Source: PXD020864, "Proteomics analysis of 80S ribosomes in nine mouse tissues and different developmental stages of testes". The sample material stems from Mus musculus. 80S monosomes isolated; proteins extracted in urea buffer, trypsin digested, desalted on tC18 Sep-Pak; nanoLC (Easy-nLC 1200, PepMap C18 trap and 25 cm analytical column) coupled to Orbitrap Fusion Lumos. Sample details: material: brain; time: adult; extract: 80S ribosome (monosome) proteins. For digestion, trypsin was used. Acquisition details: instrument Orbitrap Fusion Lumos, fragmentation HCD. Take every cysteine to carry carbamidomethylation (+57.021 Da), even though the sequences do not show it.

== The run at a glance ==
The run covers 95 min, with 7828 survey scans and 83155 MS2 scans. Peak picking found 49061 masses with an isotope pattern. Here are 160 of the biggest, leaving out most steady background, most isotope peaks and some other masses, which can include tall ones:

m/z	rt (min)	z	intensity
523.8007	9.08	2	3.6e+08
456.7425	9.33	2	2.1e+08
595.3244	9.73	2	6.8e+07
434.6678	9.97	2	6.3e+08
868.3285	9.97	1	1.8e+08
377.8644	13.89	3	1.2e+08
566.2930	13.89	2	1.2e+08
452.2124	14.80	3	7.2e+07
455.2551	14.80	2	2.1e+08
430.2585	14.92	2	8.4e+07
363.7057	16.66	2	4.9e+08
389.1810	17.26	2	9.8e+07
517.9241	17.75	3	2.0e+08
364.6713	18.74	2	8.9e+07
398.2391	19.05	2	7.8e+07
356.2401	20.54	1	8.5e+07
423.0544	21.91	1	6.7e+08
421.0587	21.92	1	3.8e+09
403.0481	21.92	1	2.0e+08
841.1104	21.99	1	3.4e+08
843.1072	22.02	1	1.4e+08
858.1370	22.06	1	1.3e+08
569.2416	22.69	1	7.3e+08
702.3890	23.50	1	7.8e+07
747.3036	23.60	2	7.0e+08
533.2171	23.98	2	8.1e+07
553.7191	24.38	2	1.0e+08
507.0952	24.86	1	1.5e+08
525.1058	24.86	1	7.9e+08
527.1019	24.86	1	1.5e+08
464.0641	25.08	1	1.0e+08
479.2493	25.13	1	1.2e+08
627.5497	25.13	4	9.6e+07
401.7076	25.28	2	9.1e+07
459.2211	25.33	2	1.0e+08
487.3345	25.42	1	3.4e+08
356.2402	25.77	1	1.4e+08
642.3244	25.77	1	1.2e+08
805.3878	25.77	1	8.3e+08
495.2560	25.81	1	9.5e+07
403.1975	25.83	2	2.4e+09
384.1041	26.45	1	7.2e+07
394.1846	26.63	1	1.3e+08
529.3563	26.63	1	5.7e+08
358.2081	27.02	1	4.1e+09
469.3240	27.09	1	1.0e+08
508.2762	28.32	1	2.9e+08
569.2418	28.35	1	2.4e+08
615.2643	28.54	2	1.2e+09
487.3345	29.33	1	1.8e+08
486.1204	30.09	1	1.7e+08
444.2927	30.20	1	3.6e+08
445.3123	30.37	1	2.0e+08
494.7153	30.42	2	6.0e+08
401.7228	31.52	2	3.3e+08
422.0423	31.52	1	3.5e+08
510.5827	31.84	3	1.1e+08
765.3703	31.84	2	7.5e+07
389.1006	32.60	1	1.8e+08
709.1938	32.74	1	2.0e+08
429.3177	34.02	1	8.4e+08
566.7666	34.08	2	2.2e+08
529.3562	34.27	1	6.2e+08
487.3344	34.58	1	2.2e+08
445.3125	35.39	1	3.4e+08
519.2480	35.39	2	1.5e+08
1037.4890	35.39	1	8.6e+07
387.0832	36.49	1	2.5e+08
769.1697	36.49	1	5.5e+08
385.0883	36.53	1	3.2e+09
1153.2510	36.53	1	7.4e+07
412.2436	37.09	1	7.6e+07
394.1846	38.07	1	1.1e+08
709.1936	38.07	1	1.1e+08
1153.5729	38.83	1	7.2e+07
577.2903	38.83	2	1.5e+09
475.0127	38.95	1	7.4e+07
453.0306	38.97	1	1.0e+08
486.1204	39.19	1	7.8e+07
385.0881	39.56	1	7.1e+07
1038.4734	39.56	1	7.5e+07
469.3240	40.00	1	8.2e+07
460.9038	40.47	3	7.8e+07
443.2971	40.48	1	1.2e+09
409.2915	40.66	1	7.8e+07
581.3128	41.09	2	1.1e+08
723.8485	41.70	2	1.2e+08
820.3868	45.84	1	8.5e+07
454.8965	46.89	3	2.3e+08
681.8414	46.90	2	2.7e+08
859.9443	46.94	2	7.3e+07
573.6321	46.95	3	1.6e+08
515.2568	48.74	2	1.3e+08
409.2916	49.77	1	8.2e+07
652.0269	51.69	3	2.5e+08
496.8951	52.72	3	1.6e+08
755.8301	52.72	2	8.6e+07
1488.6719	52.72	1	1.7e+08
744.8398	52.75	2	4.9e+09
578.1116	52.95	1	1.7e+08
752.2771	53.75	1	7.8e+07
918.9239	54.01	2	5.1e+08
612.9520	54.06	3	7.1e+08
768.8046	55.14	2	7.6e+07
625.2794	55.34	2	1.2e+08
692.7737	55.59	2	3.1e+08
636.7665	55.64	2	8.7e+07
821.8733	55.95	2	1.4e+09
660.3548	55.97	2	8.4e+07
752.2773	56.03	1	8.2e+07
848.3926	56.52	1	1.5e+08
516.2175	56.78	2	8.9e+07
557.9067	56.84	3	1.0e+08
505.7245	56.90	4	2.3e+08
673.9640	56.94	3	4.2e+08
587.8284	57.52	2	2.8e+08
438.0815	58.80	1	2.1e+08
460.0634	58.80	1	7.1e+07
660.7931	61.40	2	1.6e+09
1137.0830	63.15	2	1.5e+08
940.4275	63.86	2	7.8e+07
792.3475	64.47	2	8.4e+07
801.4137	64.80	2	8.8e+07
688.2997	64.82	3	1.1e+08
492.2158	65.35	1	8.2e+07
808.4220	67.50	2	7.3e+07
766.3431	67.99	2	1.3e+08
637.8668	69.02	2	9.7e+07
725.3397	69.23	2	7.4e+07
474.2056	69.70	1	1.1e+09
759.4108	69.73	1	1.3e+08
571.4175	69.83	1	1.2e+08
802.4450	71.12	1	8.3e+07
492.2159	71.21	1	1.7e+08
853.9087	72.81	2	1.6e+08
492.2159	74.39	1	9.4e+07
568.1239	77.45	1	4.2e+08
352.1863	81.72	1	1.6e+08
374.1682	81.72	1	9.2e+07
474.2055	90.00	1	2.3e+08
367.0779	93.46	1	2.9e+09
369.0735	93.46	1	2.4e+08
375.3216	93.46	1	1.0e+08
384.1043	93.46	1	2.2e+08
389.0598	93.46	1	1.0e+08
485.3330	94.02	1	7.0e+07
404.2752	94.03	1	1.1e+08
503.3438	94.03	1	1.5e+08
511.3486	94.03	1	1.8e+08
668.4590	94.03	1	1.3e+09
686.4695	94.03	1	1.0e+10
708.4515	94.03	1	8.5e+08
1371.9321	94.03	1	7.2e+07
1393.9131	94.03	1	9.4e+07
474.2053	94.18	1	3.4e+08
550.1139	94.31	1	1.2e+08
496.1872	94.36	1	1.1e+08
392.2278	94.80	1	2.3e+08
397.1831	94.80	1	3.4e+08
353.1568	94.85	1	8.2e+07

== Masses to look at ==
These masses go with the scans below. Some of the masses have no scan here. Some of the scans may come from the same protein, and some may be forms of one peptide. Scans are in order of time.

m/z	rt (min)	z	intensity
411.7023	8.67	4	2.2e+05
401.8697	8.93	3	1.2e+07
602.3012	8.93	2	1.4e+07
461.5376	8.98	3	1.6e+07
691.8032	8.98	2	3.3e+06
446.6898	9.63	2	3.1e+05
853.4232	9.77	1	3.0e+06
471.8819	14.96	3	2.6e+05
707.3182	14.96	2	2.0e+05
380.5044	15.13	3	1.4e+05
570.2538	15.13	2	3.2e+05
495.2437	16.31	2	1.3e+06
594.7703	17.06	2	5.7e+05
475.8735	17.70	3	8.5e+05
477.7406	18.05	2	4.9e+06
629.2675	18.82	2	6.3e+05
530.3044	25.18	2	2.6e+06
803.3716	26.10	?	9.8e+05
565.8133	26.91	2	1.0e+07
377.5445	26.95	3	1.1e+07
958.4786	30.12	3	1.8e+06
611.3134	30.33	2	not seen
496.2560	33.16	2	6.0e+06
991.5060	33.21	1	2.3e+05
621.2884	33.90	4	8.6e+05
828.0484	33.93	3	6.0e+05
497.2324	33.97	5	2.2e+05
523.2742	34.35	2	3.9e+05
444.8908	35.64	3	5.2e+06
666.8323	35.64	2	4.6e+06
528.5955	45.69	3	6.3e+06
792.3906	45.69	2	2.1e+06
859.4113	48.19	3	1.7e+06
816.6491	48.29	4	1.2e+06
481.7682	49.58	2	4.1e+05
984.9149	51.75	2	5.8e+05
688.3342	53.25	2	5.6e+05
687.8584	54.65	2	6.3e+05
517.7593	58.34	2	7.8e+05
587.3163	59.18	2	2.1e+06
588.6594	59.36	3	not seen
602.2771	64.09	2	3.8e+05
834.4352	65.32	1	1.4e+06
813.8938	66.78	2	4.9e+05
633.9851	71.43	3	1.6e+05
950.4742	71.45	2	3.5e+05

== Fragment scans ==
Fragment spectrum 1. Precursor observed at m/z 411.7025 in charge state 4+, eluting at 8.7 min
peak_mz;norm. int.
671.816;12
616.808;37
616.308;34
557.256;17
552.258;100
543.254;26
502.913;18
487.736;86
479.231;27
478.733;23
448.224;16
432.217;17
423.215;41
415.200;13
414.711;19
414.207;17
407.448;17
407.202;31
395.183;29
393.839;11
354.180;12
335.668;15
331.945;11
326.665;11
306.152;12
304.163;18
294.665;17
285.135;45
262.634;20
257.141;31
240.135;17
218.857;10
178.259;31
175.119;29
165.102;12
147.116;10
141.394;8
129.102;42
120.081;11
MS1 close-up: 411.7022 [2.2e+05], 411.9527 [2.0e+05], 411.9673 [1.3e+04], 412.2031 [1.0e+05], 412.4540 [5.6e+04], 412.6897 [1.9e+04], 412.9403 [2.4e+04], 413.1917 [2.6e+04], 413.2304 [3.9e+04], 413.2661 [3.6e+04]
Identified fragments: {"120.08": "imm(F)", "175.12": "y1", "257.14": "a2", "262.63": "b4-NH3(2+)", "285.14": "b2", "294.67": "y4(2+)", "304.16": "y2", "326.67": "b5-H2O(2+)", "335.67": "b5(2+)", "395.18": "b3-H2O", "407.20": "parent-H2O(4+)", "407.45": "parent-NH3(4+)", "414.21": "y3-H2O", "423.22": "y6(2+)", "432.22": "y3", "478.73": "y7-H2O(2+)", "479.23": "y7-H2O(2+) M+1", "487.74": "y7(2+)", "502.91": "y11(3+)", "543.25": "y8-H2O(2+)", "552.26": "y8(2+)", "616.31": "y9(2+)", "616.81": "y9(2+) M+1", "671.82": "y10-NH3(2+)"}
Peptide call: HFQKEEQERQER
Conf.: 99%
Runners-up: -
From: MAP7 domain-containing protein 1 (Map7d1, A2AJI0)

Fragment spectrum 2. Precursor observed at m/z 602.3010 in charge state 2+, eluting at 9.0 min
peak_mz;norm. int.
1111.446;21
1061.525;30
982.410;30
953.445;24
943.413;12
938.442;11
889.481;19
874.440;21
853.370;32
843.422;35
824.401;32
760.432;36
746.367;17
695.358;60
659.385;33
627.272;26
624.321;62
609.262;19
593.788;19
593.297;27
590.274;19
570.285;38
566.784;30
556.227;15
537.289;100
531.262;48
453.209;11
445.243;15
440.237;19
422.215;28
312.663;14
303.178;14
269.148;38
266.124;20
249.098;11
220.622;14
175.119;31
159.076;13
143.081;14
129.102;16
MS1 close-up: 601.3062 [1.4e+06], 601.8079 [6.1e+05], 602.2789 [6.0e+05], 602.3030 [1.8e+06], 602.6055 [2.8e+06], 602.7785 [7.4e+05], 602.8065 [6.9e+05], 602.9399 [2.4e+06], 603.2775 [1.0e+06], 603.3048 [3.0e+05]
Identified fragments: {"143.08": "b2", "175.12": "y1", "445.24": "y8(2+)", "531.26": "y10(2+)", "566.78": "y11(2+)", "593.30": "parent-H2O(2+)", "593.79": "parent-NH3(2+)", "659.39": "y6", "760.43": "y7", "889.48": "y8", "1061.53": "y10"}
Peptide call: AAGDETGAKVER
Conf.: 99%
Runners-up: -
From: Small ribosomal subunit protein eS1 (Rps3a, P97351)

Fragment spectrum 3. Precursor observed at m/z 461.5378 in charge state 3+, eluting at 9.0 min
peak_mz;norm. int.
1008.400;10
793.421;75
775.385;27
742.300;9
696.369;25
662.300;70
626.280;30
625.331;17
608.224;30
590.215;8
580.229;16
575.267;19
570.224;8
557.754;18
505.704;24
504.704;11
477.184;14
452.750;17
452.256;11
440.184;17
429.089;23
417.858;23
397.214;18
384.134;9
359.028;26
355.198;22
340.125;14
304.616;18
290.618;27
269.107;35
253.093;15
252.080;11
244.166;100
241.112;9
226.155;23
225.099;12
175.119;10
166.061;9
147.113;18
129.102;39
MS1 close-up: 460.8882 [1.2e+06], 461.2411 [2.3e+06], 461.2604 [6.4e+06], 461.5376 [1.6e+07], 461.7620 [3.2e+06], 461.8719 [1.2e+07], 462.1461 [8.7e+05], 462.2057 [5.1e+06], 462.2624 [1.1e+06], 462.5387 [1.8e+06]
Identified fragments: {"129.10": "y1-H2O", "147.11": "y1", "225.10": "int SH", "226.16": "y2-H2O", "241.11": "a2", "244.17": "y2", "253.09": "int HD", "269.11": "b2", "304.62": "b5(2+)", "340.13": "int HDS", "355.20": "y3-H2O", "384.13": "b3", "417.86": "y11(3+)", "477.18": "int HDSH", "505.70": "b9(2+)", "557.75": "y10(2+)", "570.22": "b10(2+)", "575.27": "y5", "580.23": "a5", "590.22": "b5-H2O", "608.22": "b5", "626.28": "y11(2+)", "662.30": "y6", "775.39": "y7"}
Peptide call: MHDSHLSSDEPK
Conf.: 99%
Runners-up: -
From: Excitatory amino acid transporter 2 (Slc1a2, P43006)

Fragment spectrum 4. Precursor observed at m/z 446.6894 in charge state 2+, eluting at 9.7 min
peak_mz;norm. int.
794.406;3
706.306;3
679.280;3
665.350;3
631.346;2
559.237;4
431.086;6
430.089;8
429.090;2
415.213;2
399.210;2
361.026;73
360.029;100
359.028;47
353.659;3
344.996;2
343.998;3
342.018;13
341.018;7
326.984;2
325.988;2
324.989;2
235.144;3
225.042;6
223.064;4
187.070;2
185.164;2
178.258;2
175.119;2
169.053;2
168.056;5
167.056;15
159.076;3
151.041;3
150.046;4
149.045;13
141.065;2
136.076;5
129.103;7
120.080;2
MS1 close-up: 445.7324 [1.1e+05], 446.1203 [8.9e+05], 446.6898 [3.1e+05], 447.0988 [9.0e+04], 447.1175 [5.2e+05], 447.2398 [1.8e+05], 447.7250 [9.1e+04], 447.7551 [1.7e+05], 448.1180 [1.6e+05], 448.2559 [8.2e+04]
Identified fragments: {"120.08": "imm(F)", "159.08": "a2", "175.12": "y1", "187.07": "b2", "353.66": "y5(2+)", "399.21": "y3", "559.24": "y4", "706.31": "y5"}
Peptide call: GEFCHSR
Conf.: 50%
Runners-up: anything else, probability 50%
From: Ubiquitin-like modifier-activating enzyme 1 (Uba1, Q02053), if the peptide is right

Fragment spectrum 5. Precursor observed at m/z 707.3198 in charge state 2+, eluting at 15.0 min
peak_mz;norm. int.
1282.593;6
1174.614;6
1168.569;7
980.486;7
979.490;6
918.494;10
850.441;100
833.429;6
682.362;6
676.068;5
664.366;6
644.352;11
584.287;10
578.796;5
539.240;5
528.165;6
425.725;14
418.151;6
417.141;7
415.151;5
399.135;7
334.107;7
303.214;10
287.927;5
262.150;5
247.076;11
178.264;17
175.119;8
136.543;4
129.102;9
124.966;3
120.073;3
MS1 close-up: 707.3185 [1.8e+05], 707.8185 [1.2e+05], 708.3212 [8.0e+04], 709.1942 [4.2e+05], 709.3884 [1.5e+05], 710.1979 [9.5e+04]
Identified fragments: {"175.12": "y1", "247.08": "b2", "303.21": "y2", "334.11": "b3", "417.14": "b4-H2O", "425.73": "y7(2+)", "584.29": "y10(2+)", "850.44": "y7", "979.49": "y8", "1282.59": "y11"}
Peptide call: MDSTEPAYSEKR
Conf.: 99%
Runners-up: -
From: Elongation factor 1-alpha 2 (Eef1a2, P62631)

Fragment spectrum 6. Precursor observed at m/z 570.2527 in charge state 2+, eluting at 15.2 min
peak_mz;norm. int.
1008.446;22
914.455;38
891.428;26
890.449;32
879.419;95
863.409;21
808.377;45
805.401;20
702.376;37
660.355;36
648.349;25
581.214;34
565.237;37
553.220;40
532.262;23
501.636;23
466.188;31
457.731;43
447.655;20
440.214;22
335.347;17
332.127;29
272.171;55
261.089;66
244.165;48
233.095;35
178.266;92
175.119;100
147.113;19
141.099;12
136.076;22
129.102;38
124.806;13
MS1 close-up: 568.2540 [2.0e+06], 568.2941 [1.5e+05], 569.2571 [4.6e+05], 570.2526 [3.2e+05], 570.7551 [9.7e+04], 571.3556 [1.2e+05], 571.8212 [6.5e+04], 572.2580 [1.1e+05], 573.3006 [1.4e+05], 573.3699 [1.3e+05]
Identified fragments: {"129.10": "y1-H2O", "147.11": "y1", "233.10": "a2", "261.09": "b2", "332.13": "b3", "440.21": "y7(2+)", "648.35": "y5", "808.38": "y6", "879.42": "y7", "1008.45": "y8"}
Peptide call: MEACMDRVK
Conf.: 99%
Runners-up: -
From: Guanine nucleotide-binding protein G(I)/G(S)/G(O) subunit gamma-4 (Gng4, P50153)

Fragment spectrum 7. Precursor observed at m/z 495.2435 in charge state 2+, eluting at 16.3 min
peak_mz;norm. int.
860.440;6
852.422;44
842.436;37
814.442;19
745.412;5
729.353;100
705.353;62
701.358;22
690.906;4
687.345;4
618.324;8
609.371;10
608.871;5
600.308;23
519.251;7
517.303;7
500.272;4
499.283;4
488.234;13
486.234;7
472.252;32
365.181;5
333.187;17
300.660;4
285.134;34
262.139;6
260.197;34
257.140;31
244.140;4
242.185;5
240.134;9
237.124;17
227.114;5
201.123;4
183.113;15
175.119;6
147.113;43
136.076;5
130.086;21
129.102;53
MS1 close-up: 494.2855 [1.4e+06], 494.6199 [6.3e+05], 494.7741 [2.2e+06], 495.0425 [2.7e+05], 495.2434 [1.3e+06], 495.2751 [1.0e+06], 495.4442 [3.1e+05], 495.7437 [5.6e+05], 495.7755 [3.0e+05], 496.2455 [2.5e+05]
Identified fragments: {"175.12": "y1", "227.11": "b4-H2O(2+)", "244.14": "y2-H2O", "257.14": "a2", "285.13": "b2", "300.66": "y6-H2O(2+)", "333.19": "y3", "486.23": "parent-H2O(2+)", "519.25": "y5", "600.31": "y6-H2O", "618.32": "y6", "687.35": "y7-H2O", "705.35": "y7", "852.42": "y8"}
Peptide call: HFSVADASR
Conf.: 99%
Runners-up: -
From: Ubiquitin-like protein 4A (Ubl4a, P21126)

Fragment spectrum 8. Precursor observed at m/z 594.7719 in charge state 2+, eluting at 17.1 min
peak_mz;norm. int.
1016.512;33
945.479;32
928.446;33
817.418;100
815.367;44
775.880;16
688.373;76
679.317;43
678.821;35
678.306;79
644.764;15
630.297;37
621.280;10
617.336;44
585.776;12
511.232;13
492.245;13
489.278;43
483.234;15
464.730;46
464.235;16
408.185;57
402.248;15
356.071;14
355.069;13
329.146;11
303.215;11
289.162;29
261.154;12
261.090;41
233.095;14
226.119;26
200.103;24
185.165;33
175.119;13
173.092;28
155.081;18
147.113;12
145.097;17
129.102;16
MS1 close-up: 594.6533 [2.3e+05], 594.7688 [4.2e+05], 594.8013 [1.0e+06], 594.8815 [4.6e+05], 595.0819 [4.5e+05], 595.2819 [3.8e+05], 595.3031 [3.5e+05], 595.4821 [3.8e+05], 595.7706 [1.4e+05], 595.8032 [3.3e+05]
Identified fragments: {"129.10": "y1-H2O", "147.11": "y1", "233.10": "a2", "261.09": "b2", "408.19": "y9(2+)", "464.73": "y10(2+)", "492.25": "y6", "511.23": "b4", "621.28": "y7", "678.31": "y8", "815.37": "y9", "928.45": "y10"}
Peptide call: MELHGEGGSSGK
Conf.: 90%
Runners-up: -
From: Small ribosomal subunit protein eS1 (Rps3a, P97351)

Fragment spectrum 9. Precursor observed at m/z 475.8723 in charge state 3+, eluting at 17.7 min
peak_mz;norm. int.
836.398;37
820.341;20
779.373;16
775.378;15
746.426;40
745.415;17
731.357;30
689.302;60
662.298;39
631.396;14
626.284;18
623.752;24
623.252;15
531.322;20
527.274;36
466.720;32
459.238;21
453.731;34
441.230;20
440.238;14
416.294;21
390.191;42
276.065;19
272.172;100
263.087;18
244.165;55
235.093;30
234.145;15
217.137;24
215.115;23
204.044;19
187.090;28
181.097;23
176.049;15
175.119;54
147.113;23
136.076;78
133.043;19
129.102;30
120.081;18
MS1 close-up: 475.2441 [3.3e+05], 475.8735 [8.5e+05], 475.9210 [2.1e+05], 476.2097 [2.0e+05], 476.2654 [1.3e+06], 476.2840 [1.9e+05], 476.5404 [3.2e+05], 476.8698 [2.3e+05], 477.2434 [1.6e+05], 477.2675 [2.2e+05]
Identified fragments: {"129.10": "y1-H2O", "147.11": "y1", "244.17": "y2", "626.28": "y11(2+)", "662.30": "y6", "775.38": "y7"}
Peptide call: (+43.01)-MHDSHLSSDEPK
Conf.: 35%
Runners-up: anything else, probability 65%
From: Excitatory amino acid transporter 2 (Slc1a2, P43006), if the peptide is right

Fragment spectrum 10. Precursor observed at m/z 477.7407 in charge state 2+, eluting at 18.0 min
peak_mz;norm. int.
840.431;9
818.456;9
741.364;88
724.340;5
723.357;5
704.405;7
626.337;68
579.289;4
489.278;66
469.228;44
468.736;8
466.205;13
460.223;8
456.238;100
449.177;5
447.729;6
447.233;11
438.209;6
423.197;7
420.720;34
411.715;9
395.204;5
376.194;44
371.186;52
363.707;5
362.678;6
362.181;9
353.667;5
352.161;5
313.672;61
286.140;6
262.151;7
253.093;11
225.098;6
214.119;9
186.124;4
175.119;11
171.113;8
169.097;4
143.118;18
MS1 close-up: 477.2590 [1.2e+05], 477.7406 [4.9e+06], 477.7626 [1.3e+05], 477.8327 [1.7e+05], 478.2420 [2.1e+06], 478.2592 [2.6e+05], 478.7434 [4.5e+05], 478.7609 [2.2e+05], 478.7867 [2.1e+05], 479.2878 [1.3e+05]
Identified fragments: {"175.12": "y1", "186.12": "a2", "214.12": "b2", "225.10": "int DH-CO", "253.09": "int DH", "262.15": "y2", "313.67": "y5(2+)", "352.16": "int VDH", "362.18": "y6-H2O(2+)", "371.19": "y6(2+)", "376.19": "y3", "411.72": "y7-H2O(2+)", "420.72": "y7(2+)", "438.21": "a4", "466.21": "b4", "468.74": "parent-H2O(2+)", "469.23": "parent-NH3(2+)", "489.28": "y4", "579.29": "b5", "626.34": "y5", "723.36": "y6-H2O", "724.34": "y6-NH3", "741.36": "y6", "840.43": "y7"}
Peptide call: (+43.01)-AVDHINSR
Conf.: 85%
Runners-up: anything else, probability 15%
From: Gamma-enolase (Eno2, P17183)

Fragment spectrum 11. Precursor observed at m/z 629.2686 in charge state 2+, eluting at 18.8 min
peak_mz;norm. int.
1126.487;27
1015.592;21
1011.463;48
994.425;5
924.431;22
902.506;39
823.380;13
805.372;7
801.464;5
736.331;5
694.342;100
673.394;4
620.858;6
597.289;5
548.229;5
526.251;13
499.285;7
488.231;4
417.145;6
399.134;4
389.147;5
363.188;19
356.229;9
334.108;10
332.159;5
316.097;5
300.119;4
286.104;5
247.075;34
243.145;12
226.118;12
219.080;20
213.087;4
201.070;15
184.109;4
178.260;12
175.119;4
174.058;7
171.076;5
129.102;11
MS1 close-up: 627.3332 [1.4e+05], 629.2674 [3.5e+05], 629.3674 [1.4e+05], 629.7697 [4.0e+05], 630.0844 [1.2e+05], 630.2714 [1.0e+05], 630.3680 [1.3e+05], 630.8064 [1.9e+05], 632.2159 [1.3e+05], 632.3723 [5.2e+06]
Relative to scan 5, this peptide measures about 156.10 Da lighter. Recurring here: that scan's b2 and b3. Shifted by that mass: scan 5's y7 to 694.34 (y6 here), y8 to 823.38 (y7 here), y11 to 1126.49 (y10 here).
Identified fragments: {"129.10": "y1-H2O", "219.08": "a2", "247.08": "b2", "316.10": "b3-H2O", "332.16": "int PAY", "334.11": "b3", "363.19": "y3", "417.15": "b4-H2O", "526.25": "y4", "597.29": "y5", "694.34": "y6", "805.37": "y7-H2O", "823.38": "y7", "924.43": "y8", "1011.46": "y9", "1126.49": "y10"}
Peptide call: MDSTEPAYSEK
Conf.: 99%
Runners-up: -
From: Elongation factor 1-alpha 2 (Eef1a2, P62631)

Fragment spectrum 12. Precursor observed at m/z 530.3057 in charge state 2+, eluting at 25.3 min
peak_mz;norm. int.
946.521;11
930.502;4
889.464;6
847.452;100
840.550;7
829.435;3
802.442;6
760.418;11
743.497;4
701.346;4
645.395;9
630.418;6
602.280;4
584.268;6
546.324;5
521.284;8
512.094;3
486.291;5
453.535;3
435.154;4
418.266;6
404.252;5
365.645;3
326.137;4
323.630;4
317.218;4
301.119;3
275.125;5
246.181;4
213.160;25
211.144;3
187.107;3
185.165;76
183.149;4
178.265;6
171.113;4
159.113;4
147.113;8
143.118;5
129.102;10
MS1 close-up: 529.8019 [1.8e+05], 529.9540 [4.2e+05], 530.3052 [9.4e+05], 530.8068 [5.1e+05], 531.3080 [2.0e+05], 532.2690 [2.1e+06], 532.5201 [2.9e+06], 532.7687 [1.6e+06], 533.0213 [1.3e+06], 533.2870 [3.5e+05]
Identified fragments: {"129.10": "y1-H2O", "143.12": "int AV-CO", "147.11": "y1", "159.11": "int VS-CO", "171.11": "int AV", "185.17": "a2", "187.11": "int VS", "213.16": "b2", "246.18": "y2", "317.22": "y3", "418.27": "y4", "546.32": "y5", "645.40": "y6", "760.42": "y7", "829.44": "y8-H2O", "847.45": "y8", "946.52": "y9"}
Peptide call: LVSDVQTAVK
Conf.: 99%
Runners-up: -
From: Prosaposin (Psap, Q61207)

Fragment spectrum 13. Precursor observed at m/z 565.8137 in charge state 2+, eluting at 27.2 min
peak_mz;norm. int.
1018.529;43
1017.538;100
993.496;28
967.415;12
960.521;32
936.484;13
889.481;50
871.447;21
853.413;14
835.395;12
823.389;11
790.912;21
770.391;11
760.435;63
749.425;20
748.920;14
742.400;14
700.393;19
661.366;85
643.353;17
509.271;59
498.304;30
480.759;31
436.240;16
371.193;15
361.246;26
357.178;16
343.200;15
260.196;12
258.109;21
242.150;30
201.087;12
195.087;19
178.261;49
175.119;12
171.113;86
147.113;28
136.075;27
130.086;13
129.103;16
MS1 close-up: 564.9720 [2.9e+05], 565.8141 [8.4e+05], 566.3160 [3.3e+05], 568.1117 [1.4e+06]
Identified fragments: {"129.10": "y1-H2O", "130.09": "y1-NH3", "136.08": "imm(Y)", "147.11": "y1", "171.11": "b2", "201.09": "int AE", "242.15": "b3", "258.11": "int GAE", "260.20": "y2", "343.20": "a4", "357.18": "int GAEV", "361.25": "y3", "371.19": "b4", "436.24": "y7-H2O(2+)", "480.76": "y8(2+)", "498.30": "y4", "509.27": "y9(2+)", "643.35": "y5-H2O", "661.37": "y5", "760.44": "y6", "770.39": "b7", "853.41": "b8-H2O", "889.48": "y7", "960.52": "y8", "1017.54": "y9"}
Peptide call: LGAEVYHTLK
Conf.: 99%
Runners-up: -
From: Gamma-enolase (Eno2, P17183)

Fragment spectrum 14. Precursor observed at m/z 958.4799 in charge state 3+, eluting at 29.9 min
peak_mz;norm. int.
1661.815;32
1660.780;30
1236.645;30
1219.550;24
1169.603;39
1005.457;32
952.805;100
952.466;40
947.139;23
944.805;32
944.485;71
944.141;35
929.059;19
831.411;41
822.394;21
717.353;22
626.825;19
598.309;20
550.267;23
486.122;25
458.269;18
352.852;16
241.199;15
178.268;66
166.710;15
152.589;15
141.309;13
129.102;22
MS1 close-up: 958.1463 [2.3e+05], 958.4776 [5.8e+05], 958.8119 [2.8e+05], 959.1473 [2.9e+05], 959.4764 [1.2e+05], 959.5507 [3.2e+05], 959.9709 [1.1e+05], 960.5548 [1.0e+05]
Identified fragments: none
Peptide call: none found

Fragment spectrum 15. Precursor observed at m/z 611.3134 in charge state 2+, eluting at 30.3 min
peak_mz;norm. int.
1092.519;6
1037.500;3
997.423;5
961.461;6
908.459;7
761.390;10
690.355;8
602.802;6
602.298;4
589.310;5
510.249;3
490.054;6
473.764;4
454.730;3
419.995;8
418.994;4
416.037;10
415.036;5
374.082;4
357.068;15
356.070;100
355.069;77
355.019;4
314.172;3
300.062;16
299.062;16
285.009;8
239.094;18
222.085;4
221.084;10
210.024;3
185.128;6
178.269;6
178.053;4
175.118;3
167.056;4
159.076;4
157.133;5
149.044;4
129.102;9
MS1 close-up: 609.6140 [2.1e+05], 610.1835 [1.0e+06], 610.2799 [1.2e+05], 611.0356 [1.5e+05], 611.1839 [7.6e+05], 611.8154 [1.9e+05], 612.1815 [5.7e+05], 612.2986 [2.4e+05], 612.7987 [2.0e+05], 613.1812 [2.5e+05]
Identified fragments: {"129.10": "y1-H2O", "157.13": "a2", "185.13": "b2", "314.17": "b3", "454.73": "y8(2+)", "510.25": "y9-H2O(2+)", "589.31": "y5", "602.80": "parent-NH3(2+)", "690.36": "b7", "761.39": "y7", "908.46": "y8", "1037.50": "y9"}
Peptide call: LAEFATGNDRK
Conf.: 85%
Runners-up: anything else, probability 15%
From: 14-3-3 protein epsilon (Ywhae, P62259)

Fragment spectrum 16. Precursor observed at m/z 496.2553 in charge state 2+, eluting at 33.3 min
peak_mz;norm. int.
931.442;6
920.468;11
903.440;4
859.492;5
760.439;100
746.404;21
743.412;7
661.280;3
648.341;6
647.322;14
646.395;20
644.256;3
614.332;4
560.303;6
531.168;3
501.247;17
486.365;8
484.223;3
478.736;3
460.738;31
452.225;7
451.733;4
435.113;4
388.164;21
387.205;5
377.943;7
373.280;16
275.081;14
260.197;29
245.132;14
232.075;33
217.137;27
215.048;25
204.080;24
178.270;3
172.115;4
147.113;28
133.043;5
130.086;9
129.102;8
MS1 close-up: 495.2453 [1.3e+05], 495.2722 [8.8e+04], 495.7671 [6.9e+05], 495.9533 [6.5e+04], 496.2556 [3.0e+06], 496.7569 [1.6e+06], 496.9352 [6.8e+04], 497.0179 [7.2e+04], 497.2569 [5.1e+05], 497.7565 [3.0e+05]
Identified fragments: {"129.10": "y1-H2O", "130.09": "y1-NH3", "133.04": "imm(C(cam))", "147.11": "y1", "204.08": "a2", "232.08": "b2", "260.20": "y2", "275.08": "int CN", "373.28": "y3", "387.21": "int CLL", "388.16": "int NCL", "435.11": "int CNC", "452.23": "y7-NH3(2+)", "460.74": "y7(2+)", "486.37": "y4", "501.25": "int NCLL", "646.40": "y5", "743.41": "y6-NH3", "760.44": "y6", "903.44": "y7-NH3", "920.47": "y7"}
Peptide call: ACNCLLLK
Conf.: 99%
Runners-up: -
From: Gamma-enolase (Eno2, P17183) (or a close relative)

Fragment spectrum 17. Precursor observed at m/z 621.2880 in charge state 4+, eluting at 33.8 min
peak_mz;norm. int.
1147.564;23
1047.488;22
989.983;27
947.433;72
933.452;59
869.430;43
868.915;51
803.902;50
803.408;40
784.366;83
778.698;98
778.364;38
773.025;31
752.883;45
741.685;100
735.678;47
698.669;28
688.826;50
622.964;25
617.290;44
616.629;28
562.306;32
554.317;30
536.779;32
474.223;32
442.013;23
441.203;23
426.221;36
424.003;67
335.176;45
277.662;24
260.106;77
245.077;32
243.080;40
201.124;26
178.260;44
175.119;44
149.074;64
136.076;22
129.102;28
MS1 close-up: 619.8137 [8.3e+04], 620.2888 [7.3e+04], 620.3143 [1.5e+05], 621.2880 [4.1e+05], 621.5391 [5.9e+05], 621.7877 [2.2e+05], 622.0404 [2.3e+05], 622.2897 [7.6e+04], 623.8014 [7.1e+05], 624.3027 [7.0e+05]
Identified fragments: {"136.08": "imm(Y)", "175.12": "y1", "201.12": "int SI", "243.08": "b2-NH3", "245.08": "int ED", "260.11": "b2", "277.66": "y4(2+)", "335.18": "y5(2+)", "426.22": "y3", "474.22": "y7(2+)", "554.32": "y4", "688.83": "y11(2+)", "698.67": "y17(3+)", "741.69": "y18(3+)", "752.88": "y12(2+)", "784.37": "y6", "803.41": "y13(2+)", "803.90": "y13(2+) M+1", "868.92": "y14(2+)", "933.45": "y15(2+)", "947.43": "y7", "989.98": "y16(2+)", "1047.49": "y17(2+)", "1147.56": "y9"}
Peptide call: MQEDIEMTKTQSIYDDKNHR
Conf.: 99%
Runners-up: -
From: Excitatory amino acid transporter 2 (Slc1a2, P43006)

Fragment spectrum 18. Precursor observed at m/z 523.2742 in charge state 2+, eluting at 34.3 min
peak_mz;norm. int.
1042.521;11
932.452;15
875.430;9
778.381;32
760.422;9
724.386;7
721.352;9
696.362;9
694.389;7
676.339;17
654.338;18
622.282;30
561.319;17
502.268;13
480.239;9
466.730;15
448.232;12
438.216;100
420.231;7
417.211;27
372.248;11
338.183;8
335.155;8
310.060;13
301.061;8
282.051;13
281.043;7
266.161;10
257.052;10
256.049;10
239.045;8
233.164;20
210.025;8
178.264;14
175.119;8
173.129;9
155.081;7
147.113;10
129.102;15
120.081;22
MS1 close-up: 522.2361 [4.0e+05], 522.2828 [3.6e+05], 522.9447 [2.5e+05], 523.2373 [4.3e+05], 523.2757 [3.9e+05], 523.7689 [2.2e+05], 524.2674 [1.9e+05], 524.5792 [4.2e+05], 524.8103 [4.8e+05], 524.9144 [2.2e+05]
Identified fragments: {"129.10": "y1-H2O", "147.11": "y1", "420.23": "y3", "438.22": "y8(2+)", "466.73": "y9(2+)", "622.28": "y5", "721.35": "y6", "778.38": "y7", "875.43": "y8", "932.45": "y9"}
Peptide call: LGPGVSDICK
Conf.: 90%
Runners-up: -
From: Prosaposin (Psap, Q61207)

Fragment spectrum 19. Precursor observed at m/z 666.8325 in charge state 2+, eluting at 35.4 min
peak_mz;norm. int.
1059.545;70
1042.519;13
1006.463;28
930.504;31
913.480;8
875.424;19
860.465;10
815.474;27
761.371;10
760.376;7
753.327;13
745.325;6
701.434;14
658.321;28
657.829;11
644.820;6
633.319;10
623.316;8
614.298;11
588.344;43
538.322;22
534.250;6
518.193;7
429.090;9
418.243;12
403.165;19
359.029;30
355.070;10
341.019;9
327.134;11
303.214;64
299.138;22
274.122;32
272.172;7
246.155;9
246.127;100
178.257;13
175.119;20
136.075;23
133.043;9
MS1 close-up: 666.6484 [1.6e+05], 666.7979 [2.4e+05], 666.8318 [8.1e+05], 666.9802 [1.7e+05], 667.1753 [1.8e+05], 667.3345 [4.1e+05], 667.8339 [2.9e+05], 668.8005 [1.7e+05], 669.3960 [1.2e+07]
Identified fragments: {"133.04": "a1", "175.12": "y1", "246.13": "a2", "274.12": "b2", "303.21": "y2", "403.17": "b3", "418.24": "y3", "518.19": "b4", "588.34": "y5", "657.83": "parent-H2O(2+)", "658.32": "parent-NH3(2+)", "701.43": "y6", "745.33": "b6", "815.47": "y7", "913.48": "y8-NH3", "930.50": "y8", "1042.52": "y9-NH3", "1059.55": "y9"}
Peptide call: CLEDNLGIDKR
Conf.: 99%
Runners-up: -
From: Excitatory amino acid transporter 2 (Slc1a2, P43006)

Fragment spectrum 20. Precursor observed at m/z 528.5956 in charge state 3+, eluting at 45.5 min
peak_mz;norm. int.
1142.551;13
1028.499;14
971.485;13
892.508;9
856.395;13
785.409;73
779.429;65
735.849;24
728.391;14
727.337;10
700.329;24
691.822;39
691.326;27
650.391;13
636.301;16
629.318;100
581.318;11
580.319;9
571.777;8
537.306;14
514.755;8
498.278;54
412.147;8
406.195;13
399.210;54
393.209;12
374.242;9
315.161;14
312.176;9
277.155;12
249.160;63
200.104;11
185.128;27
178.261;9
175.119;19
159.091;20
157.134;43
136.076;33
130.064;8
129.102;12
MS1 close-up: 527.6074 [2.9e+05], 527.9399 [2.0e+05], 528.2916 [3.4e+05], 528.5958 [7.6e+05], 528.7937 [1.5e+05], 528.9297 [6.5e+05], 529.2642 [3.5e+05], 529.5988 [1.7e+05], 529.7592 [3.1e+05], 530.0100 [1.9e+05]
Identified fragments: {"157.13": "a2", "159.09": "imm(W)", "175.12": "y1", "185.13": "b2", "200.10": "int AQ", "312.18": "y2", "315.16": "y5(2+)", "393.21": "y7(2+)", "399.21": "y3", "498.28": "y4", "514.76": "y9(2+)", "571.78": "y10(2+)", "629.32": "y5", "636.30": "y11(2+)", "691.33": "y12-H2O(2+)", "691.82": "y12-NH3(2+)", "700.33": "y12(2+)", "727.34": "y13-NH3(2+)", "728.39": "y6", "735.85": "y13(2+)", "785.41": "y7", "856.40": "b8", "971.49": "y8", "1028.50": "y9", "1142.55": "y10"}
Peptide call: LAQENGWGVMVSHR
Conf.: 99%
Runners-up: -
From: Gamma-enolase (Eno2, P17183)
Probable second peptide in the scan: YIEIYVQK, 2+, precursor 528.30. Ions: b2 277.16, y3 374.24, b3 406.20, y4 537.31, y5 650.39, y6 779.43, y7 892.51

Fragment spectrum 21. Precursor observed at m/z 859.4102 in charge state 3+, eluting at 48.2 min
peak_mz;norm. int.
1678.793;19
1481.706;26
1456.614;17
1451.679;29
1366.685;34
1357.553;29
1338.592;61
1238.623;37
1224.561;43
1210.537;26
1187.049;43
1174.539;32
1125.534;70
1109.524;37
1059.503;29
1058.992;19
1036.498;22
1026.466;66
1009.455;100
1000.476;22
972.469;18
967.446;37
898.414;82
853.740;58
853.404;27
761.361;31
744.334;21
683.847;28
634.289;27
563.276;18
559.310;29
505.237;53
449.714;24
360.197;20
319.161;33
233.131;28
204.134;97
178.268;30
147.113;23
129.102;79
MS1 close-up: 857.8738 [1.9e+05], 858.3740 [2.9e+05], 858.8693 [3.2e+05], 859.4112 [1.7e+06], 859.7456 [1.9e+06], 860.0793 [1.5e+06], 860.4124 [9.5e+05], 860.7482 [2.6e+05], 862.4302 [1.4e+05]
Identified fragments: {"129.10": "y1-H2O", "147.11": "y1", "204.13": "y2", "319.16": "y3", "449.71": "y7(2+)", "505.24": "y4", "559.31": "b5", "563.28": "y9(2+)", "634.29": "b11(2+)", "683.85": "y12(2+)", "744.33": "y6-NH3", "761.36": "y6", "853.40": "parent-H2O(3+)", "853.74": "parent-NH3(3+)", "898.41": "y7", "967.45": "b8", "972.47": "b17(2+)", "1000.48": "y17-H2O(2+)", "1009.46": "y17(2+)", "1026.47": "y8", "1036.50": "b18(2+)", "1058.99": "y18(2+)", "1059.50": "y18(2+) M+1", "1109.52": "y19(2+)", "1125.53": "y9", "1187.05": "b20(2+)", "1210.54": "b10", "1224.56": "y21(2+)", "1238.62": "y10", "1338.59": "b12", "1366.69": "y12", "1451.68": "b13", "1481.71": "y13", "1678.79": "b15"}
Peptide call: KTETVCTFQDGALVQHQQWDGK
Conf.: 99%
Runners-up: -
From: Fatty acid-binding protein 5 (Fabp5, Q05816)

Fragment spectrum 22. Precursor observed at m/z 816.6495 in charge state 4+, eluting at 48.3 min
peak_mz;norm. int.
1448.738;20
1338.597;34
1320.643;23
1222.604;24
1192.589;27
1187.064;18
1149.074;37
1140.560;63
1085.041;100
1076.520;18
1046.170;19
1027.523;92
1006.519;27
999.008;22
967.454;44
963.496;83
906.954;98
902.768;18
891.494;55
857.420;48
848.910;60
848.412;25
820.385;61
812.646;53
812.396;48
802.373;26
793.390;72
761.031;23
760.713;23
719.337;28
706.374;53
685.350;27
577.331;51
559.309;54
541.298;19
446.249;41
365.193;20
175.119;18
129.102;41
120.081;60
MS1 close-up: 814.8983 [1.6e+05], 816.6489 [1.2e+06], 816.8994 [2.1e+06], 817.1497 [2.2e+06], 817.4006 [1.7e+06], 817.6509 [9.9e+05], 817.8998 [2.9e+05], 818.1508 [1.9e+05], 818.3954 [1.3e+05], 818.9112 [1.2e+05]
Relative to scan 21, the neutral mass is about 687.36 Da heavier. The peaks in common include that scan's b5, b8, b12 and b20(2+). Shifted by that mass, divided by the ion's charge: that scan's y2 to 891.49 (y8 here), y3 to 1006.52 (y9 here), y4 to 1192.59 (y10 here), y7(2+) to 793.39 (y13(2+) here), y9(2+) to 906.95 (y15(2+) here).
Identified fragments: {"120.08": "imm(F)", "175.12": "y1", "365.19": "int VQH", "446.25": "y8(2+)", "541.30": "b5-H2O", "559.31": "b5", "577.33": "y5", "685.35": "y18(3+)", "706.37": "y6", "719.34": "b6", "793.39": "y13(2+)", "802.37": "b7-H2O", "812.40": "parent-NH3(4+)", "812.65": "parent-NH3(4+) M+1", "820.39": "b7", "848.41": "y14-H2O(2+)", "848.91": "y14-NH3(2+)", "857.42": "y14(2+)", "891.49": "y8", "906.95": "y15(2+)", "963.50": "y16(2+)", "967.45": "b8", "999.01": "y17(2+)", "1006.52": "y9", "1027.52": "y18(2+)", "1076.52": "y19-NH3(2+)", "1085.04": "y19(2+)", "1140.56": "y20-NH3(2+)", "1149.07": "y20(2+)", "1187.06": "b20(2+)", "1192.59": "y10", "1222.60": "y21(2+)", "1320.64": "y11", "1338.60": "b12"}
Peptide call: KTETVCTFQDGALVQHQQWDGKESTITR
Conf.: 99%
Runners-up: -
From: Fatty acid-binding protein 5 (Fabp5, Q05816)

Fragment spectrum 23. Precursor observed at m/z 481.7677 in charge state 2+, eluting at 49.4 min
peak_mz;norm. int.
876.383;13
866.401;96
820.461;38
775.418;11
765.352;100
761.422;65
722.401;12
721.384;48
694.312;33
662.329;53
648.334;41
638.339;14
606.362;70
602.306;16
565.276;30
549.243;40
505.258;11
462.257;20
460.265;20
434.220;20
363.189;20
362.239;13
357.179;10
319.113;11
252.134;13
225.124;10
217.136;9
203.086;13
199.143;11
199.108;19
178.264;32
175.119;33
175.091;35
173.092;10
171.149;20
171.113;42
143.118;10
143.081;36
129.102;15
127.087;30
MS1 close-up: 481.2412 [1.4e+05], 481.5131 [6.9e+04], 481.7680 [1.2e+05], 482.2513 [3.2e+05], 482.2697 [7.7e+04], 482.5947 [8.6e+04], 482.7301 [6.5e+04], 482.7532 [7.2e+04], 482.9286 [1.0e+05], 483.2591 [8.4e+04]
Identified fragments: {"129.10": "y1-H2O", "143.08": "b1", "357.18": "b3", "362.24": "y3", "606.36": "y5", "721.38": "y6", "820.46": "y7"}
Peptide call: (+43.01)-VVDPFSKK
Conf.: 90%
Runners-up: -
From: Small ribosomal subunit protein eS1 (Rps3a, P97351)

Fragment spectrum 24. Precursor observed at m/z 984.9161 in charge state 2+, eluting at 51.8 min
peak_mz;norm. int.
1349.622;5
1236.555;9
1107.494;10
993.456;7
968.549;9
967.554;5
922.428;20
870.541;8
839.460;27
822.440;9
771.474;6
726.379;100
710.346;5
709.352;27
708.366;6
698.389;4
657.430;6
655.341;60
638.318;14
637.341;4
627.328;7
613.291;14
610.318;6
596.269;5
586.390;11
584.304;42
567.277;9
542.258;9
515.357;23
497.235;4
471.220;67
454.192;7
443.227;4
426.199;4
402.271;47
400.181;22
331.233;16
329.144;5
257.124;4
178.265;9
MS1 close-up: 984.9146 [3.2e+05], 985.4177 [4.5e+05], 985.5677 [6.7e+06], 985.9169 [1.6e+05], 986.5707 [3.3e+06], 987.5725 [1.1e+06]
Identified fragments: {"497.24": "y9(2+)", "710.35": "y6", "922.43": "y8", "993.46": "y9", "1107.49": "y10", "1236.56": "y11", "1349.62": "y12"}
Peptide call: TADDGCLENAPDTAEFSR
Conf.: 90%
Runners-up: -
From: Neuroendocrine protein 7B2 (Scg5, P12961)

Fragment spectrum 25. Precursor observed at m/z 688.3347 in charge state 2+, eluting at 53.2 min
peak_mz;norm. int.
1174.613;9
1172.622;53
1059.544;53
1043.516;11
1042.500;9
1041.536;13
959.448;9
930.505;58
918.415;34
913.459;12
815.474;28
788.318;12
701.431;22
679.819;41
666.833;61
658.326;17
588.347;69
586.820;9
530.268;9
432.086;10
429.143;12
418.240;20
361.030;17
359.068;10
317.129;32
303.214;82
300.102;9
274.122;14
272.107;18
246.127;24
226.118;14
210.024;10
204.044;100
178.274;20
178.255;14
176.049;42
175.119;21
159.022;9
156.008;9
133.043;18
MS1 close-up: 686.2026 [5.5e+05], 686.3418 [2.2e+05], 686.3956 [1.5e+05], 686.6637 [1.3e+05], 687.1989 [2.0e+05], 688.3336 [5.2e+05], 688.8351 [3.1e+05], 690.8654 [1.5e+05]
Relative to scan 19, this peptide measures about 43.00 Da heavier. Recurring here: scan 19's y1, y2, y3, y5, y6, y7, y8 and y9. Shifted by that mass: scan 19's b2 to 317.13, b6 to 788.32.
Identified fragments: {"133.04": "imm(C(cam))", "175.12": "y1", "176.05": "a1", "204.04": "b1", "303.21": "y2", "317.13": "b2", "418.24": "y3", "586.82": "y10(2+)", "588.35": "y5", "679.82": "parent-NH3(2+)", "701.43": "y6", "788.32": "b6", "815.47": "y7", "930.51": "y8", "1041.54": "y9-H2O", "1059.54": "y9", "1172.62": "y10"}
Peptide call: (+43.01)-CLEDNLGIDKR
Conf.: 90%
Runners-up: -
From: Excitatory amino acid transporter 2 (Slc1a2, P43006)

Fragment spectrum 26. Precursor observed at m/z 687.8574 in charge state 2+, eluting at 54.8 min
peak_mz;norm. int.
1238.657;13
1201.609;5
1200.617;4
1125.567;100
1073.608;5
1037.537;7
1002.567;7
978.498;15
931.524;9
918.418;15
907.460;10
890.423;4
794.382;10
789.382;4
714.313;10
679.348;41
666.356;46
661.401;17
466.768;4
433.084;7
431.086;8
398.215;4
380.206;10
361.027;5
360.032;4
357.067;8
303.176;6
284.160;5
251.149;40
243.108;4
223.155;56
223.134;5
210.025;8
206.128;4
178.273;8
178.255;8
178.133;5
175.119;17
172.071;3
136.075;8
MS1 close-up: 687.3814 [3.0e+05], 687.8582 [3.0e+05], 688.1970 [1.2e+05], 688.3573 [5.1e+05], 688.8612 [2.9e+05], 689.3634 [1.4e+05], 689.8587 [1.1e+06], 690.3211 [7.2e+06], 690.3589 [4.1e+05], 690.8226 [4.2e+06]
Identified fragments: {"136.08": "imm(Y)", "172.07": "b2", "175.12": "y1", "243.11": "b3", "380.21": "y6-NH3(2+)", "466.77": "y7(2+)", "661.40": "y5", "679.35": "parent-NH3(2+)", "714.31": "b7", "1037.54": "b10"}
Peptide call: (+43.01)-AGAAERDLPLYR
Conf.: 65%
Runners-up: anything else, probability 35%
From: Gamma-enolase (Eno2, P17183), if the peptide is right

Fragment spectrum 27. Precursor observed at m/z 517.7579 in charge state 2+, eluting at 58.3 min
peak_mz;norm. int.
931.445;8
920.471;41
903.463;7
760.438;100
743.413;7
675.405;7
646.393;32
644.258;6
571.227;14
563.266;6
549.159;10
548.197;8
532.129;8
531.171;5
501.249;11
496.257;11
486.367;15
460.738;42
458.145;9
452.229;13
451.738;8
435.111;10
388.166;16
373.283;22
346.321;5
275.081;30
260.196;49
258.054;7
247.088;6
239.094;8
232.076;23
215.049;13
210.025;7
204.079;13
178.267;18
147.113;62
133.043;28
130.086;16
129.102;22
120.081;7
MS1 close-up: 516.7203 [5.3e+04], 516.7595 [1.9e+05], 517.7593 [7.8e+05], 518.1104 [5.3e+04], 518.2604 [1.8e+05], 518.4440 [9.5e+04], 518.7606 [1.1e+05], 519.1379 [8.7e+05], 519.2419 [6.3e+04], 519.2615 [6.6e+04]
Relative to scan 16, the neutral mass is about 43.01 Da heavier. Recurring here: that scan's y1, y2, y3, y4, y5, y6, y7 and y7(2+). Shifted by that mass: scan 16's b2 to 275.08.
Identified fragments: {"129.10": "y1-H2O", "130.09": "y1-NH3", "133.04": "imm(C(cam))", "147.11": "y1", "247.09": "a2", "260.20": "y2", "275.08": "b2", "373.28": "y3", "388.17": "int NCL", "435.11": "int CNC", "452.23": "y7-NH3(2+)", "460.74": "y7(2+)", "486.37": "y4", "501.25": "int NCLL", "532.13": "b4-NH3", "548.20": "int CNCL", "549.16": "b4", "646.39": "y5", "743.41": "y6-NH3", "760.44": "y6", "920.47": "y7"}
Peptide call: (+43.01)-ACNCLLLK
Conf.: 75%
Runners-up: anything else, probability 25%
From: Gamma-enolase (Eno2, P17183) (or a close relative), if the peptide is right

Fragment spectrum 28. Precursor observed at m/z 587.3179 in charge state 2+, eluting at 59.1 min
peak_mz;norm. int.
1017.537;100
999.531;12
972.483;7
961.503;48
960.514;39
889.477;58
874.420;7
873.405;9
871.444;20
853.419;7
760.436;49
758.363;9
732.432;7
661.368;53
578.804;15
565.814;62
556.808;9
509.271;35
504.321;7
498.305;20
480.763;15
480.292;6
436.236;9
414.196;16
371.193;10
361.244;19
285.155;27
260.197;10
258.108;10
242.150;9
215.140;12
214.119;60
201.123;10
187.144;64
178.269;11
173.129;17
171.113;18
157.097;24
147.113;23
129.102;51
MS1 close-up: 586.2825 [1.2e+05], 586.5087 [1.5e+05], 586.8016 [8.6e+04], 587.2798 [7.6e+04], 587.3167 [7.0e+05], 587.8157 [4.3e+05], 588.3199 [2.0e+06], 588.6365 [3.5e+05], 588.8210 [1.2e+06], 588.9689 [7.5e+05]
Against scan 13, this peptide measures about 43.01 Da heavier. Recurring here: scan 13's y4, y5, y6, y7, y8, y8(2+), y9 and y9(2+). Shifted by that mass: that scan's b2 to 214.12, b3 to 285.16, b4 to 414.20.
Identified fragments: {"129.10": "a1", "147.11": "y1", "157.10": "b1", "187.14": "int TL-CO", "214.12": "b2", "215.14": "int TL", "258.11": "int GAE", "260.20": "y2", "285.16": "b3", "361.24": "y3", "414.20": "b4", "436.24": "y7-H2O(2+)", "480.29": "y4-H2O", "480.76": "y8(2+)", "498.31": "y4", "509.27": "y9(2+)", "578.80": "parent-NH3(2+)", "661.37": "y5", "760.44": "y6", "889.48": "y7", "960.51": "y8", "999.53": "y9-H2O", "1017.54": "y9"}
Peptide call: (+43.01)-LGAEVYHTLK
Conf.: 85%
Runners-up: anything else, probability 15%
From: Gamma-enolase (Eno2, P17183)

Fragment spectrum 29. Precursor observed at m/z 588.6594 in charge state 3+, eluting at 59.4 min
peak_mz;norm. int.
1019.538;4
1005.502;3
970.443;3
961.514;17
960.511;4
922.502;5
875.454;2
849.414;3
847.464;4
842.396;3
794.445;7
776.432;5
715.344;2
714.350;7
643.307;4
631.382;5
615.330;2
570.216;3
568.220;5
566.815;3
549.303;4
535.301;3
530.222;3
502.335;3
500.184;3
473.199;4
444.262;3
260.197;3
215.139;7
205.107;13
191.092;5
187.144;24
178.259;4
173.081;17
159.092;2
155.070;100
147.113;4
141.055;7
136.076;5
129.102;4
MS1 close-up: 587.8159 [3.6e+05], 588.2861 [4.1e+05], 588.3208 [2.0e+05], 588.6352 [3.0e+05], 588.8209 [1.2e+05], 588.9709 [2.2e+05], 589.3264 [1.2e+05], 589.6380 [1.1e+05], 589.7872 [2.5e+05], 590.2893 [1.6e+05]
Identified fragments: {"129.10": "y1-H2O", "147.11": "y1", "159.09": "imm(W)", "535.30": "b5", "566.82": "y9(2+)", "615.33": "y10(2+)", "776.43": "y6", "847.46": "a8", "875.45": "b8"}
Peptide call: NVHLAPGWLMQLEKK
Conf.: 90%
Runners-up: -
From: Cytoplasmic dynein 1 heavy chain 1 (Dync1h1, Q9JHU4)
Probable second peptide in the scan: DREELAQQYETILR, 3+, precursor 588.63. Ions: y4 502.34, b4 530.22, y5 631.38, b5 643.31, y6 794.45, b7 842.40, y7 922.50

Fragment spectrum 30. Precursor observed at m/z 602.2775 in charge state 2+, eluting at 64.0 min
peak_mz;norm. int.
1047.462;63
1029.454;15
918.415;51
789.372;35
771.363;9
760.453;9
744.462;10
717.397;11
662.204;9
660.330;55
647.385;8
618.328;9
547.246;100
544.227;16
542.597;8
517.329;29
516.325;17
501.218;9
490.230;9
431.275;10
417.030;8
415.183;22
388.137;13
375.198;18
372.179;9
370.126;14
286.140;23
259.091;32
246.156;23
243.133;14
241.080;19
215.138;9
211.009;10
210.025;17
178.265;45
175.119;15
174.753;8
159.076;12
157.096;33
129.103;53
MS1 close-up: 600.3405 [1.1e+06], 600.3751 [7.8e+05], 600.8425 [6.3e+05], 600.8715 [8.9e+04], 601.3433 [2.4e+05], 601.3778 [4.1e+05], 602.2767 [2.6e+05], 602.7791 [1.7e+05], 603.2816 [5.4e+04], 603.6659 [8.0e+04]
Identified fragments: {"129.10": "a1", "157.10": "b1", "175.12": "y1", "215.14": "int EL-CO", "241.08": "int EE-H2O", "243.13": "int EL", "246.16": "y2", "259.09": "int EE", "286.14": "b2", "370.13": "int EEE-H2O", "372.18": "int EEL", "375.20": "y3", "388.14": "int EEE", "415.18": "b3", "490.23": "y4", "501.22": "int EEEL", "544.23": "b4", "547.25": "y5", "660.33": "y6", "771.36": "y7-H2O", "789.37": "y7", "918.42": "y8", "1029.45": "b9", "1047.46": "y9"}
Peptide call: (+43.01)-IEEELGDEAR
Conf.: 90%
Runners-up: -
From: Gamma-enolase (Eno2, P17183)

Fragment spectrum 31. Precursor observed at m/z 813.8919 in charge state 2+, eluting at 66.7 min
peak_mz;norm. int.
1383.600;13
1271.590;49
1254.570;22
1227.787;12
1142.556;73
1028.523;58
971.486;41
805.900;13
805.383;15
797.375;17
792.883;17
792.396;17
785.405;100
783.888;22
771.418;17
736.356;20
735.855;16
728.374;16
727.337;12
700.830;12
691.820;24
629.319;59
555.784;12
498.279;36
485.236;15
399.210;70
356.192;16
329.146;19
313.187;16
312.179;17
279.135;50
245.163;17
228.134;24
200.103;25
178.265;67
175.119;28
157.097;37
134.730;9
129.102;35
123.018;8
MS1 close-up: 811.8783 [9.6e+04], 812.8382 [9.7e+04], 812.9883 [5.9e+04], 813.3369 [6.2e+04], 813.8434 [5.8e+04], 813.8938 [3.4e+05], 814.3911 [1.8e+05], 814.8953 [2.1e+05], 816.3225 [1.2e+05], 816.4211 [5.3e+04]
Against scan 20, this peptide measures about 43.00 Da heavier. The peaks in common include that scan's y2, y3, y4, y5, y7, y8, y10 and y13(2+). Shifted by that mass: scan 20's b2 to 228.13.
Identified fragments: {"129.10": "a1", "157.10": "b1", "175.12": "y1", "200.10": "int AQ", "228.13": "b2", "312.18": "y2", "329.15": "int AQE", "356.19": "b3", "399.21": "y3", "485.24": "b4", "498.28": "y4", "629.32": "y5", "691.82": "y12-NH3(2+)", "727.34": "y13-NH3(2+)", "735.86": "y13(2+)", "736.36": "y13(2+) M+1", "785.41": "y7", "805.38": "parent-NH3(2+)", "971.49": "y8", "1028.52": "y9", "1142.56": "y10", "1254.57": "y11-NH3", "1271.59": "y11"}
Peptide call: (+43.01)-LAQENGWGVMVSHR
Conf.: 90%
Runners-up: -
From: Gamma-enolase (Eno2, P17183)

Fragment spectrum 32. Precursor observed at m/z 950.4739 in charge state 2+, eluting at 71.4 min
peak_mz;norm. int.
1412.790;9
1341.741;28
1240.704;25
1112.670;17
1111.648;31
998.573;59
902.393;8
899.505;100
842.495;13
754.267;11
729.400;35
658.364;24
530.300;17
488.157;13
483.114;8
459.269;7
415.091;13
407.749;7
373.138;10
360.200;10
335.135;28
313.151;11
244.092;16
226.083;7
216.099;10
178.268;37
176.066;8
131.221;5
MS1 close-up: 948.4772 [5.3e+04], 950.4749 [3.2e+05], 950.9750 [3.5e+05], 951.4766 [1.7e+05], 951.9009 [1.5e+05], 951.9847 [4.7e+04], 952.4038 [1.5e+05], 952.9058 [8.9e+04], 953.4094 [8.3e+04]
Identified fragments: {"216.10": "a2", "226.08": "b2-H2O", "244.09": "b2", "360.20": "y3", "373.14": "b3", "459.27": "y4", "488.16": "b4", "530.30": "y5", "658.36": "y6", "729.40": "y7", "842.50": "y8", "899.51": "y9", "998.57": "y10", "1111.65": "y11", "1240.70": "y12", "1341.74": "y13", "1412.79": "y14"}
Peptide call: NEEDATELVGLAQAVNAR
Conf.: 99%
Runners-up: -
From: Ubiquitin-like modifier-activating enzyme 1 (Uba1, Q02053)

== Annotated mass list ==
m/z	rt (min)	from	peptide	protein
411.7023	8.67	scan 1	HFQKEEQERQER	Map7d1
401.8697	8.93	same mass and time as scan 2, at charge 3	AAGDETGAKVER	Rps3a
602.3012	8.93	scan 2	AAGDETGAKVER	Rps3a
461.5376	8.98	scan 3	MHDSHLSSDEPK	Slc1a2
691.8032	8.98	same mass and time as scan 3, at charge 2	MHDSHLSSDEPK	Slc1a2
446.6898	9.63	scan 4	GEFCHSR (only a guess)	Uba1, if the peptide is right
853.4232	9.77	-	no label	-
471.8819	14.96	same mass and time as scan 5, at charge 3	MDSTEPAYSEKR	Eef1a2
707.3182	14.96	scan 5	MDSTEPAYSEKR	Eef1a2
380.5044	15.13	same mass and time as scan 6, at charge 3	MEACMDRVK	Gng4
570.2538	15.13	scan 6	MEACMDRVK	Gng4
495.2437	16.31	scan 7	HFSVADASR	Ubl4a
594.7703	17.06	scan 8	MELHGEGGSSGK	Rps3a
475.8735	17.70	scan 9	(+43.01)-MHDSHLSSDEPK (only a guess)	Slc1a2, if the peptide is right
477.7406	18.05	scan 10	(+43.01)-AVDHINSR	Eno2
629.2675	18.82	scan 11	MDSTEPAYSEK	Eef1a2
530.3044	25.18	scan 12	LVSDVQTAVK	Psap
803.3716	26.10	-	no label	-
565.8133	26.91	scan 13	LGAEVYHTLK	Eno2
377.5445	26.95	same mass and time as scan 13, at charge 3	LGAEVYHTLK	Eno2
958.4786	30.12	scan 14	no label	-
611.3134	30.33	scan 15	LAEFATGNDRK	Ywhae
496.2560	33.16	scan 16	ACNCLLLK	Eno2 (or a close relative)
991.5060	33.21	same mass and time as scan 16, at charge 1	ACNCLLLK	Eno2 (or a close relative)
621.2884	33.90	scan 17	MQEDIEMTKTQSIYDDKNHR	Slc1a2
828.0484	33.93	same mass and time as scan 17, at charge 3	MQEDIEMTKTQSIYDDKNHR	Slc1a2
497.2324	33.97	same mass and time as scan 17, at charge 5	MQEDIEMTKTQSIYDDKNHR	Slc1a2
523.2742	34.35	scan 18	LGPGVSDICK	Psap
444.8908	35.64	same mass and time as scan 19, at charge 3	CLEDNLGIDKR	Slc1a2
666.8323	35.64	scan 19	CLEDNLGIDKR	Slc1a2
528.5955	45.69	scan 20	LAQENGWGVMVSHR	Eno2
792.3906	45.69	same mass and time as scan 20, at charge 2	LAQENGWGVMVSHR	Eno2
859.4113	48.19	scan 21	KTETVCTFQDGALVQHQQWDGK	Fabp5
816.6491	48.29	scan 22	KTETVCTFQDGALVQHQQWDGKESTITR	Fabp5
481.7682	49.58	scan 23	(+43.01)-VVDPFSKK	Rps3a
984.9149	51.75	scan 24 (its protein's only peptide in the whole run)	TADDGCLENAPDTAEFSR	Scg5 (rests on one peptide)
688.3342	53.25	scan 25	(+43.01)-CLEDNLGIDKR	Slc1a2
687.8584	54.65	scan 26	(+43.01)-AGAAERDLPLYR (uncertain)	Eno2, if the peptide is right
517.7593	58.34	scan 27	(+43.01)-ACNCLLLK (uncertain)	Eno2 (or a close relative), if the peptide is right
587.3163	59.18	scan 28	(+43.01)-LGAEVYHTLK	Eno2
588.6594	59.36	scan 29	NVHLAPGWLMQLEKK	Dync1h1
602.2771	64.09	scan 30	(+43.01)-IEEELGDEAR	Eno2
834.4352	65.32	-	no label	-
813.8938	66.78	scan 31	(+43.01)-LAQENGWGVMVSHR	Eno2
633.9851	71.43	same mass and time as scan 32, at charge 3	NEEDATELVGLAQAVNAR	Uba1
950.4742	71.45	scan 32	NEEDATELVGLAQAVNAR	Uba1

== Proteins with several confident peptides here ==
- Scans 2, 8 and 23: 3 peptides of Small ribosomal subunit protein eS1 (Rps3a, P97351). These scans cover residues 21-28 and 229-252 of its 264 residues.
- Scans 3, 17, 19 and 25: 3 peptides of Excitatory amino acid transporter 2 (Slc1a2, P43006). These scans cover residues 18-29, 373-383 and 509-528 of its 572 residues. Scan 9 may belong here too.
- Scans 5 and 11: 2 peptides of Elongation factor 1-alpha 2 (Eef1a2, P62631). These scans cover residues 155-166 of its 463 residues.
- Scans 10, 13, 16, 20, 28, 30 and 31: 5 peptides of Gamma-enolase (Eno2, P17183). These scans cover residues 65-72, 184-193, 336-343, 359-372 and 413-422 of its 434 residues. 1 of the peptides could also come from a close relative. Scans 26 and 27 may belong here too.
- Scans 12 and 18: 2 peptides of Prosaposin (Psap, Q61207). These scans cover residues 203-212 and 232-241 of its 557 residues.
- Scans 21 and 22: 2 peptides of Fatty acid-binding protein 5 (Fabp5, Q05816). These scans cover residues 82-109 of its 135 residues.